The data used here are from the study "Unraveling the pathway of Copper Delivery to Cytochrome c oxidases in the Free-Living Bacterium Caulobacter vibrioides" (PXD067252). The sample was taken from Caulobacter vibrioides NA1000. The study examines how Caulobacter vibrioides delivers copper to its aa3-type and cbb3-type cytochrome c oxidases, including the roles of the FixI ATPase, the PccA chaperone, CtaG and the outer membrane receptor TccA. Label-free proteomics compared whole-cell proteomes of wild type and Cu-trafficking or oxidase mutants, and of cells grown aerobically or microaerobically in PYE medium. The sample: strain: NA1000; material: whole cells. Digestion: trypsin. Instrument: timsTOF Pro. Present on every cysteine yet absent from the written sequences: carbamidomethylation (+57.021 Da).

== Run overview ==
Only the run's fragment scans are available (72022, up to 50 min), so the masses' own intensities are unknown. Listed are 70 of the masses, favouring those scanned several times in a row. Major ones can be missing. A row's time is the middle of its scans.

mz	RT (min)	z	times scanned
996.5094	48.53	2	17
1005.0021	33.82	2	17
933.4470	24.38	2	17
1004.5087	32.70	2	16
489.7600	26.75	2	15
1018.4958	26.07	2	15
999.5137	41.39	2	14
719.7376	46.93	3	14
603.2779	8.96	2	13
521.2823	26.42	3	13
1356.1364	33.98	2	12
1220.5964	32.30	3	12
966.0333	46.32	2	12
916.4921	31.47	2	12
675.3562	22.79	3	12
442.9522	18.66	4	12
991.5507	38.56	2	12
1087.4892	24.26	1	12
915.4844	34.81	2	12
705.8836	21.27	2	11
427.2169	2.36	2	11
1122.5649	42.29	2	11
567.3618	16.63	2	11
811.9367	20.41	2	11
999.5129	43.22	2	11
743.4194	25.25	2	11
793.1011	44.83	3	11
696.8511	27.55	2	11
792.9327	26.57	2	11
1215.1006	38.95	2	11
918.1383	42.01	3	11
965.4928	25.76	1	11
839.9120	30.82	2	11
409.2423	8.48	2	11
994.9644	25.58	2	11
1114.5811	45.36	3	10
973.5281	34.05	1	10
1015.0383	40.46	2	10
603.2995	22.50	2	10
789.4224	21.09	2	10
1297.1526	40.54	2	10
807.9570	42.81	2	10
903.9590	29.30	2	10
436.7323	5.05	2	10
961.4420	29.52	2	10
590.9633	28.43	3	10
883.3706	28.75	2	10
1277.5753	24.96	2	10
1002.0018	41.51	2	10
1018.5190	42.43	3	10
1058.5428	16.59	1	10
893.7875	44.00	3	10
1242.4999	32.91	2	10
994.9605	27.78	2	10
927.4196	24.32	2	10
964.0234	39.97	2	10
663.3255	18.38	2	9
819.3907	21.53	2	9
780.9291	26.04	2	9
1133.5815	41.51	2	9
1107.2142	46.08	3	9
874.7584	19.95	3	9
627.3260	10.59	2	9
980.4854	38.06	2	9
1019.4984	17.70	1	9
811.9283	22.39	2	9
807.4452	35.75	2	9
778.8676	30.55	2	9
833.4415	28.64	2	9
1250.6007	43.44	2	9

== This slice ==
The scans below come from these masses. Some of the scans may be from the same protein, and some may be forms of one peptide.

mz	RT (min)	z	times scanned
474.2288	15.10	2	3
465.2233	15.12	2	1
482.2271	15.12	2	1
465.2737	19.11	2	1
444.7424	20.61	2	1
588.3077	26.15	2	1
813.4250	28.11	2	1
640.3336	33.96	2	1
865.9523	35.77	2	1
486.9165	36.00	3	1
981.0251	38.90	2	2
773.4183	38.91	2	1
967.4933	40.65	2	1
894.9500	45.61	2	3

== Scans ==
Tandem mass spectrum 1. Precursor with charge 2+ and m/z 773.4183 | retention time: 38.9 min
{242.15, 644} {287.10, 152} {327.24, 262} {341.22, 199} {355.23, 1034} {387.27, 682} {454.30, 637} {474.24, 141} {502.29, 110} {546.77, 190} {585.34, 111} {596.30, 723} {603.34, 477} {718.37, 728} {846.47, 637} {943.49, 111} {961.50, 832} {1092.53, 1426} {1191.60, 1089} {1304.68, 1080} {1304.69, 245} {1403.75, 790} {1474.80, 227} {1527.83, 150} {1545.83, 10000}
Possible identities:
* AAVIVMDKDTDLVR (0.99)
Source protein: NADH-quinone oxidoreductase subunit F (nuoF, A0A0H3C9B9)
Labelled peaks: {"387.27": "y3 +LVR", "502.29": "y4 +D", "603.34": "y5 +T", "718.37": "y6 +D", "846.47": "y7 +K", "961.50": "y8 +D", "1092.53": "y9 +M", "546.77": "y9^2", "1191.60": "y10 +V", "596.30": "y10^2", "1304.68": "y11 +I", "1403.75": "y12 +V", "1474.80": "y13 +A", "242.15": "b3 +AAV", "355.23": "b4 +I", "454.30": "b5 +V", "585.34": "b6 +M", "943.49": "b9 +DKD", "327.24": "a4", "1545.83": "parent", "474.24": "int(VMDK)"}

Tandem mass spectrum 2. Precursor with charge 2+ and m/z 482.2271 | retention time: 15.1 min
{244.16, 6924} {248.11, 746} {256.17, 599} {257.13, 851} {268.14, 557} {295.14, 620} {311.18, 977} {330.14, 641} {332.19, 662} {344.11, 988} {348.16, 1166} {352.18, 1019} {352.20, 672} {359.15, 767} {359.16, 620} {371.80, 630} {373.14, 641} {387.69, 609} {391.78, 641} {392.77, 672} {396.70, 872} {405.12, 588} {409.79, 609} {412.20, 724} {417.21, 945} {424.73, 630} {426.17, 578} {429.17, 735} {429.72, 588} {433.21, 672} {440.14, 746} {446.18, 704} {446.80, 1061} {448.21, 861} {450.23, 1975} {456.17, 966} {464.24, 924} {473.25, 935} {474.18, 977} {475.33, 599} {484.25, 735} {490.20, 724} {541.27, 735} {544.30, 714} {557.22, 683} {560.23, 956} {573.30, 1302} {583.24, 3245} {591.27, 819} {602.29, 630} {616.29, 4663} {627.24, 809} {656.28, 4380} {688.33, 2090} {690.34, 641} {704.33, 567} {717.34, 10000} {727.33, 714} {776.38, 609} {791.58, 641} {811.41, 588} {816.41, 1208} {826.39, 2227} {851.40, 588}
Possible identities:
* M[+15.9949]VTGEADPK (0.99)
Source protein: NADH-quinone oxidoreductase subunit F (nuoF, A0A0H3C9B9)
Labelled peaks: {"244.16": "y2 +PK", "616.29": "y6", "717.34": "y7 +T", "816.41": "y8 +V", "348.16": "b3 +M[+15.9949]VT", "541.27": "y5-18", "450.23": "parent-64^2", "359.16": "int(TGEA)"}

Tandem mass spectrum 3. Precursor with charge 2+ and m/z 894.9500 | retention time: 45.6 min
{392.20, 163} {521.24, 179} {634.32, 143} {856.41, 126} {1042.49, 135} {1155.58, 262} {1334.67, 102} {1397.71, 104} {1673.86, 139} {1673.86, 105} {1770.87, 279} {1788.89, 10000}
Possible identities:
* DILDAGRDWIIENMK (0.90)
Source protein: NADH-quinone oxidoreductase subunit F (nuoF, A0A0H3C9B9)
Labelled peaks: {"392.20": "y3 +NMK", "521.24": "y4 +E", "634.32": "y5 +I", "1673.86": "y14", "856.41": "b8", "1042.49": "b9 +W", "1155.58": "b10 +I", "1397.71": "b12 +IE", "1788.89": "parent"}

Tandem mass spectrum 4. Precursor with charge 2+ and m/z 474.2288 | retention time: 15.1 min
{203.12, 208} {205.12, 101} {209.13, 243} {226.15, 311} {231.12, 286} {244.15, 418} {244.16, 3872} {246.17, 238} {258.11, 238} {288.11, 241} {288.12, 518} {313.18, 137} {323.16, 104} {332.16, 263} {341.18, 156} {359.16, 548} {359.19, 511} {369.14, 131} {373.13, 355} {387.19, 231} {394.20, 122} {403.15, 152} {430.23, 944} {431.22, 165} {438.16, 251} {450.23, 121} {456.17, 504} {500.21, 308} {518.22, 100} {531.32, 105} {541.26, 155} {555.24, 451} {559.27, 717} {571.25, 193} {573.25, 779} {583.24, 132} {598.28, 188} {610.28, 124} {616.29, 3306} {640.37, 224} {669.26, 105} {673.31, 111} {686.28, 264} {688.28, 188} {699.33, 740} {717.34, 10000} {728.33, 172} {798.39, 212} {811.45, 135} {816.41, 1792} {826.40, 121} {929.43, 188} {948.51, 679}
Compared with scan 2, the neutral mass is about 16.00 Da lighter. Shared peaks include scan 2's y2, y6, y7 and y8. Moved by the same mass: that scan's b3 to 332.16.
Possible identities:
* MVTGEADPK (0.99)
Source protein: NADH-quinone oxidoreductase subunit F (nuoF, A0A0H3C9B9)
Labelled peaks: {"244.16": "y2 +PK", "359.19": "y3 +D", "430.23": "y4 +A", "559.27": "y5 +E", "616.29": "y6 +G", "717.34": "y7 +T", "816.41": "y8 +V", "231.12": "b2 +MV", "332.16": "b3 +T", "518.22": "b5 +GE", "226.15": "y2-18", "341.18": "y3-18", "541.26": "y5-18", "598.28": "y6-18", "699.33": "y7-18", "798.39": "y8-18", "500.21": "b5-18", "571.25": "b6-18", "686.28": "b7-18", "203.12": "a2", "258.11": "int(GEA)", "288.12": "int(TGE)", "359.16": "int(TGEA)", "373.13": "int(GEAD)", "387.19": "int(VTGE)"}

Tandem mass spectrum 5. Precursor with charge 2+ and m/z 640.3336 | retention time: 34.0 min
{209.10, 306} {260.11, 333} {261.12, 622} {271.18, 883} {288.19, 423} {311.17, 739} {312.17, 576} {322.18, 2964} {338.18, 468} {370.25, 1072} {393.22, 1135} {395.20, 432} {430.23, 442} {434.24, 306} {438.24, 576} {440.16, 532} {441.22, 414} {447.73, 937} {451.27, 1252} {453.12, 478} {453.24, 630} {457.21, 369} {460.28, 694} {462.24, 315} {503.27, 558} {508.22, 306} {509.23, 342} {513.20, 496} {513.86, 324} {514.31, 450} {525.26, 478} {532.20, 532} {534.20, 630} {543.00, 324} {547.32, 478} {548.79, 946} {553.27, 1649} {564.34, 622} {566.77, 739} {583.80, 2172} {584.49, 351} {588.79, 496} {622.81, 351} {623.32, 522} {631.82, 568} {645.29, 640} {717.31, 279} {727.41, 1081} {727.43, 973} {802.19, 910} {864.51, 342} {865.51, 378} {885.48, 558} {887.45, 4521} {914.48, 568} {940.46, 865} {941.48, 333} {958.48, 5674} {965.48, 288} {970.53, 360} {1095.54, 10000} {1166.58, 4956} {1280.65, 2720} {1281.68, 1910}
Possible identities:
* LAHACYIYIR (0.99)
Source protein: NADH-quinone oxidoreductase subunit F (nuoF, A0A0H3C9B9)
Labelled peaks: {"451.27": "y3 +YIR", "564.34": "y4 +I", "727.41": "y5 +Y", "887.45": "y6 +C", "958.48": "y7 +A", "1095.54": "y8 +H", "1166.58": "y9 +A", "583.80": "y9^2", "322.18": "b3 +LAH", "393.22": "b4 +A", "553.27": "b9^2", "271.18": "y2-17", "434.24": "y3-17", "547.32": "y4-17", "631.82": "parent-17^2", "209.10": "int(AH)", "508.22": "int(ACYI)"}

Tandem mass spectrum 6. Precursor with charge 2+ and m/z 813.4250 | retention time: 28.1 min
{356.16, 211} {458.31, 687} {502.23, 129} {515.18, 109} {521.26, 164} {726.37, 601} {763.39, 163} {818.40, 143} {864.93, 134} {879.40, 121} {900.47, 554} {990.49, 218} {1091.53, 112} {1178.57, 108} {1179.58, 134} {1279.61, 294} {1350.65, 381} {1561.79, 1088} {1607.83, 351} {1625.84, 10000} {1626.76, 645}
Possible identities:
* AFHVRDPETDALVR (0.60)
* something else (0.40)
Source protein: PSK-family transcription factor (CCNA_00676, A0A0H3C609), if the peptide is right
Labelled peaks: {"458.31": "y4", "900.47": "y8", "726.37": "b6", "1625.84": "parent"}

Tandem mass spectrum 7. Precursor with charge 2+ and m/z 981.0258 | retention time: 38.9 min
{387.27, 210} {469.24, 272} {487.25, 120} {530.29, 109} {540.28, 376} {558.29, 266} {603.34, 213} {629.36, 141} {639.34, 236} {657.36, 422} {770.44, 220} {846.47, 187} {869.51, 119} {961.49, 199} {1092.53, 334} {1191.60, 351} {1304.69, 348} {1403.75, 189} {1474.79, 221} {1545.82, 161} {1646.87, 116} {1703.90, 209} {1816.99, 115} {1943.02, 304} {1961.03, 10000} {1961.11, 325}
Relative to scan 1, this peptide measures about 415.21 Da heavier. Shared peaks include scan 1's y5, y7, y8, y9, y10, y11, y12 and y13. Shifted by that mass: that scan's b3 to 657.36 (b8 here), b4 to 770.44 (b9 here), b5 to 869.51 (b10 here).
Possible identities:
* SGLGTAAVIVMDKDTDLVR (0.99)
Source protein: NADH-quinone oxidoreductase subunit F (nuoF, A0A0H3C9B9)
Labelled peaks: {"387.27": "y3 +LVR", "603.34": "y5 +TD", "846.47": "y7 +KD", "961.49": "y8 +D", "1092.53": "y9 +M", "1191.60": "y10 +V", "1304.69": "y11 +I", "1403.75": "y12 +V", "1474.79": "y13 +A", "1545.82": "y14 +A", "1646.87": "y15 +T", "1703.90": "y16 +G", "1816.99": "y17 +L", "487.25": "b6", "558.29": "b7 +A", "657.36": "b8 +V", "770.44": "b9 +I", "869.51": "b10 +V", "469.24": "b6-18", "540.28": "b7-18", "639.34": "b8-18", "530.29": "a7", "629.36": "a8", "1961.03": "parent"}

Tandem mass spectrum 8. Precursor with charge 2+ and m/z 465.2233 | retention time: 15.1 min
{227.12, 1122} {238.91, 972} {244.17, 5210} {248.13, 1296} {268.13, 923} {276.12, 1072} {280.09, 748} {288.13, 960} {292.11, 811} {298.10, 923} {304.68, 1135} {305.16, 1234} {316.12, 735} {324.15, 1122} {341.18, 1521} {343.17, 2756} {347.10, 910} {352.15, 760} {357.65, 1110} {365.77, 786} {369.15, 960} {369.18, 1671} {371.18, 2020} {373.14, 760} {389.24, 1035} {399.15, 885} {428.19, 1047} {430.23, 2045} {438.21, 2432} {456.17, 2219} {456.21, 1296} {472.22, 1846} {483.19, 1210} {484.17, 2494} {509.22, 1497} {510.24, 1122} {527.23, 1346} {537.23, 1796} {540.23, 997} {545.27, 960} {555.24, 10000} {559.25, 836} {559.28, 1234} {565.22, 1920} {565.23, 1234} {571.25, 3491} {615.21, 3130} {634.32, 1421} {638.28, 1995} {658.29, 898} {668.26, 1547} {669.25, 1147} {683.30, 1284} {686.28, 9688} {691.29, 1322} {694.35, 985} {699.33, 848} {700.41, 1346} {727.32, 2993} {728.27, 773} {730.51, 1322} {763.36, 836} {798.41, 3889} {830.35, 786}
Relative to scan 4, the neutral mass is about 18.01 Da lighter. Recurring here: that scan's y2, y4 and y5. Shifted by that mass: that scan's y7 to 699.33, y8 to 798.41.
Possible identities:
* MVT[-18.0106]GEADPK (0.70)
* MVTGE[-18.0106]ADPK (0.10)
* MVTGEAD[-18.0106]PK (0.05)
* something else (0.15)
These differ only in where the modification sits.
Source protein: NADH-quinone oxidoreductase subunit F (nuoF, A0A0H3C9B9)
Labelled peaks (first sequence): {"244.17": "y2 +PK", "430.23": "y4 +AD", "559.28": "y5 +E", "699.33": "y7 +T[-18.0106]G", "798.41": "y8 +V", "371.18": "b4", "571.25": "b6 +EA", "686.28": "b7 +D", "341.18": "y3-18", "668.26": "b7-18", "658.29": "a7", "316.12": "int(EAD)", "369.18": "int(VT[-18.0106]GE)", "373.14": "int(GEAD)"}

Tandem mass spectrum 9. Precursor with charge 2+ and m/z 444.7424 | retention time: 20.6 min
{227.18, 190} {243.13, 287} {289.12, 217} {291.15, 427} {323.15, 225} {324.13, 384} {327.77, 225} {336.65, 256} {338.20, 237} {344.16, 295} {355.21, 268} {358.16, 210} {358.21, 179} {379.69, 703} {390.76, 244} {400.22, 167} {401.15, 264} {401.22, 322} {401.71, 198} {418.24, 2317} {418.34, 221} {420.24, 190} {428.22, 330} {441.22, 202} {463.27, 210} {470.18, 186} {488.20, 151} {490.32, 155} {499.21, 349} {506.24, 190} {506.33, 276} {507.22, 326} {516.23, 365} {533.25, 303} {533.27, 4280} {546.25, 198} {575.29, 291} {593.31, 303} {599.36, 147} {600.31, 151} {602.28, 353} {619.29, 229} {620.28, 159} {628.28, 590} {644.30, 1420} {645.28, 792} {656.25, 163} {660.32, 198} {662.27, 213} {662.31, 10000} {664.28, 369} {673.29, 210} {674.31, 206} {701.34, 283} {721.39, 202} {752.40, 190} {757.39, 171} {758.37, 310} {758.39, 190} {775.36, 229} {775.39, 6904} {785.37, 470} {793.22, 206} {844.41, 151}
Possible identities:
* ILEDKDR (0.95)
Source protein: NADH-quinone oxidoreductase subunit F (nuoF, A0A0H3C9B9)
Labelled peaks: {"418.24": "y3 +KDR", "533.27": "y4 +D", "662.31": "y5 +E", "775.39": "y6 +L", "227.18": "b2 +IL", "401.22": "y3-17", "644.30": "y5-18", "645.28": "y5-17", "757.39": "y6-18", "758.37": "y6-17", "379.69": "y6-17^2", "358.16": "int(LED)", "488.20": "int(EDKD)"}

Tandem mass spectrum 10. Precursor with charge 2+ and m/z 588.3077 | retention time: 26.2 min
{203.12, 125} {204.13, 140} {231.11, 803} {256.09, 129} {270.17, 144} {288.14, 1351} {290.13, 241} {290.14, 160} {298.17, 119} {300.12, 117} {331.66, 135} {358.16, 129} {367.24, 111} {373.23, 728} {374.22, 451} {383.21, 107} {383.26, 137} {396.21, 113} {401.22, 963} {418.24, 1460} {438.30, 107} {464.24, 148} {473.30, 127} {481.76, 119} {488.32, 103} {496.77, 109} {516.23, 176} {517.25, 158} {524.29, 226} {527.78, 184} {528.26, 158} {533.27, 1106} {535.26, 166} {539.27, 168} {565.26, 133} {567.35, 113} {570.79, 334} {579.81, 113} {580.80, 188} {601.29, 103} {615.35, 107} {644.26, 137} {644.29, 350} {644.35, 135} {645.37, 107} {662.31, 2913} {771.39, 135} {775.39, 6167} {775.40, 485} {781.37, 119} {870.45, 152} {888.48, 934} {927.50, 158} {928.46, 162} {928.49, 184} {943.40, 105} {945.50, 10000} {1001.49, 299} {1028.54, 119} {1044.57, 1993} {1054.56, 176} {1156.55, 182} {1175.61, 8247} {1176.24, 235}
Compared with scan 9, the neutral mass is about 287.13 Da heavier. Shared peaks include that scan's y3, y4, y5 and y6.
Possible identities:
* MVGILEDKDR (0.99)
Source protein: NADH-quinone oxidoreductase subunit F (nuoF, A0A0H3C9B9)
Labelled peaks: {"290.14": "y2 +DR", "418.24": "y3 +K", "533.27": "y4 +D", "662.31": "y5 +E", "331.66": "y5^2", "775.39": "y6 +L", "888.48": "y7 +I", "945.50": "y8 +G", "1044.57": "y9 +V", "231.11": "b2 +MV", "288.14": "b3 +G", "401.22": "b4 +I", "1001.49": "b9", "516.23": "y4-17", "644.29": "y5-18", "927.50": "y8-18", "928.46": "y8-17", "464.24": "y8-18^2", "383.21": "b4-18", "203.12": "a2", "373.23": "a4", "1175.61": "parent", "358.16": "int(LED)"}

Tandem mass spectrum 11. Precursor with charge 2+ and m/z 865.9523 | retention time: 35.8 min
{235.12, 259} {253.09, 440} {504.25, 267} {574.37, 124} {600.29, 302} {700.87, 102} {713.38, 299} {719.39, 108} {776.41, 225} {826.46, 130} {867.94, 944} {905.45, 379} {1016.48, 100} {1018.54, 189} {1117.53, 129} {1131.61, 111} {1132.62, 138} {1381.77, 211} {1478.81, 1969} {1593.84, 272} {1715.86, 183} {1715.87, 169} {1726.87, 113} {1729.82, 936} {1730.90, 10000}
Possible identities:
* HDPHLLIEGCLIASR (0.99)
Source protein: NADH-quinone oxidoreductase subunit F (nuoF, A0A0H3C9B9)
Labelled peaks: {"719.39": "y6", "776.41": "y7 +G", "905.45": "y8 +E", "1018.54": "y9 +I", "1131.61": "y10 +L", "1381.77": "y12 +HL", "1478.81": "y13 +P", "1593.84": "y14 +D", "253.09": "b2 +HD", "600.29": "b5 +PHL", "713.38": "b6 +L", "826.46": "b7 +I", "1730.90": "parent", "574.37": "int(PHLLI)", "1132.62": "y10 iso1"}

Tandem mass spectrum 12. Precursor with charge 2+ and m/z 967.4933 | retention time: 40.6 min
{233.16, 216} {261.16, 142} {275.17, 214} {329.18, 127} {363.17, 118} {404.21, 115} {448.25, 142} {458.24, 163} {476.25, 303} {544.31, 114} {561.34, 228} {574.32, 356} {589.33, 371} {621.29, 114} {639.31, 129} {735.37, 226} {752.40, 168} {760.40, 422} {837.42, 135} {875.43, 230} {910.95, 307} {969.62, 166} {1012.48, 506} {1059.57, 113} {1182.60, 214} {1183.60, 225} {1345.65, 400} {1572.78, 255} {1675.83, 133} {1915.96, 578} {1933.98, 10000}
Possible identities:
* IFTNLYGLHDWGLEGAK (0.99)
Source protein: NADH-quinone oxidoreductase subunit F (nuoF, A0A0H3C9B9)
Labelled peaks: {"275.17": "y3 +GAK", "404.21": "y4 +E", "574.32": "y6 +GL", "760.40": "y7 +W", "875.43": "y8 +D", "1012.48": "y9 +H", "1182.60": "y11 +GL", "1345.65": "y12 +Y", "1572.78": "y14 +NL", "837.42": "y15^2 +T", "910.95": "y16^2 +F", "261.16": "b2 +IF", "476.25": "b4 +TN", "589.33": "b5 +L", "752.40": "b6 +Y", "1059.57": "b9 +GLH", "458.24": "b4-18", "735.37": "b6-17", "233.16": "a2", "448.25": "a4", "561.34": "a5", "1933.98": "parent", "363.17": "int(FTN)", "1183.60": "y11 iso1"}

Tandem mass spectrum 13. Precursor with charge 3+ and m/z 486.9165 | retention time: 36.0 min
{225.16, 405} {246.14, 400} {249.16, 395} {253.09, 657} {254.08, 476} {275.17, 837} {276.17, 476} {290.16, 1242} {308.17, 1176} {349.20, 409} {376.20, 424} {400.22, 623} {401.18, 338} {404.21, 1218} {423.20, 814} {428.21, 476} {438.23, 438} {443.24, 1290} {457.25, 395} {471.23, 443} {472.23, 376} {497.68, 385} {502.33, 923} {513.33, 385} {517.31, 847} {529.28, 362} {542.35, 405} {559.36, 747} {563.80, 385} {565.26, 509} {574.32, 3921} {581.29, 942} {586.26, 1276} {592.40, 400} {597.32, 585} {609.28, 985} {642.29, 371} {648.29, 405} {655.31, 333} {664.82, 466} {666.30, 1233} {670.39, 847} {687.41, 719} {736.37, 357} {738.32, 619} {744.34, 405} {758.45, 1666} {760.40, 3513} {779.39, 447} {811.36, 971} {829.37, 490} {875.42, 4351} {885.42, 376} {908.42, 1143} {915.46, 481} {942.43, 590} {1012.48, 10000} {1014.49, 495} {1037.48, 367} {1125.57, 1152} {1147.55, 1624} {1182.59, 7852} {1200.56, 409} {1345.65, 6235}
Compared with scan 12, the neutral mass is about 475.24 Da lighter. Shared peaks include scan 12's y3, y4, y6, y7, y8, y9, y11 and y12.
Possible identities:
* LYGLHDWGLEGAK (0.99)
Source protein: NADH-quinone oxidoreductase subunit F (nuoF, A0A0H3C9B9)
Labelled peaks: {"275.17": "y3 +GAK", "404.21": "y4 +E", "574.32": "y6 +GL", "760.40": "y7 +W", "875.42": "y8 +D", "1012.48": "y9 +H", "1125.57": "y10 +L", "1182.59": "y11 +G", "1345.65": "y12 +Y", "885.42": "b7", "664.82": "y12-17^2", "249.16": "a2", "253.09": "int(HD)", "308.17": "int(GLH)", "471.23": "int(YGLH)"}

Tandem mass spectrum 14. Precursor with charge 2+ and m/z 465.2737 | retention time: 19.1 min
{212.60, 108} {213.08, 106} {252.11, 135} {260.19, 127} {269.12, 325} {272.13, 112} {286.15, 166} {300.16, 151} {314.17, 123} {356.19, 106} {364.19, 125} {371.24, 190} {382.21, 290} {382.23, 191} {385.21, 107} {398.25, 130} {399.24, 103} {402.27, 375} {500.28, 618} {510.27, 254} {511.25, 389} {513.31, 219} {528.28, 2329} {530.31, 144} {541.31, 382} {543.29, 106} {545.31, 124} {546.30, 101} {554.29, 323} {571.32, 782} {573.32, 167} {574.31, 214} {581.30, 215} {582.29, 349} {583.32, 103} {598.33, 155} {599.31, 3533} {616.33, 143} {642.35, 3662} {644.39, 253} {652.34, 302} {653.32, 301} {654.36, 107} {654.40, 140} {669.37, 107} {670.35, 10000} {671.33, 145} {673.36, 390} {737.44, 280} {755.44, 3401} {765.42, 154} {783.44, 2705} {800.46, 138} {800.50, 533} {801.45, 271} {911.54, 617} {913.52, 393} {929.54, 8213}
Possible identities:
* ERLEAAIK (0.99)
Source protein: NADH-quinone oxidoreductase subunit F (nuoF, A0A0H3C9B9)
Labelled peaks: {"260.19": "y2 +IK", "402.27": "y4 +AA", "644.39": "y6 +LE", "800.50": "y7 +R", "286.15": "b2 +ER", "399.24": "b3 +L", "528.28": "b4 +E", "599.31": "b5 +A", "300.16": "b5^2", "670.35": "b6 +A", "783.44": "b7 +I", "513.31": "y5-18", "269.12": "b2-17", "382.21": "b3-17", "510.27": "b4-18", "511.25": "b4-17", "581.30": "b5-18", "582.29": "b5-17", "652.34": "b6-18", "653.32": "b6-17", "765.42": "b7-18", "371.24": "a3", "500.28": "a4", "571.32": "a5", "642.35": "a6", "755.44": "a7", "929.54": "parent", "272.13": "int(EAA)", "314.17": "int(LEA)", "385.21": "int(LEAA)"}

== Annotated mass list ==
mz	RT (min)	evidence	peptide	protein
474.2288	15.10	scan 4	MVTGEADPK	nuoF
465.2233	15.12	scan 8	MVT[-18.0106]GEADPK (site uncertain)	nuoF
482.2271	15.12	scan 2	M[+15.9949]VTGEADPK	nuoF
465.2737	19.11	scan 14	ERLEAAIK	nuoF
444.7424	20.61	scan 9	ILEDKDR	nuoF
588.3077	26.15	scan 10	MVGILEDKDR	nuoF
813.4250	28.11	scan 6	AFHVRDPETDALVR (uncertain)	PSK-family transcription factor (A0A0H3C609), if the peptide is right
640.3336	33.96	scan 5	LAHACYIYIR	nuoF
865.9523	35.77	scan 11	HDPHLLIEGCLIASR	nuoF
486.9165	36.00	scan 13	LYGLHDWGLEGAK	nuoF
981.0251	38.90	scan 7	SGLGTAAVIVMDKDTDLVR	nuoF
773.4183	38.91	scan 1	AAVIVMDKDTDLVR	nuoF
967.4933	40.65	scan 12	IFTNLYGLHDWGLEGAK	nuoF
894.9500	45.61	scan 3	DILDAGRDWIIENMK	nuoF

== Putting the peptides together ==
- Scans 1, 2, 3, 4, 5, 7, 8, 9, 10, 11, 12, 13 and 14: 11 peptides of NADH-quinone oxidoreductase subunit F (nuoF, A0A0H3C9B9). These scans cover residues 1-27, 37-51, 104-118, 121-130, 138-145, 317-335 and 369-377 of its 439 residues.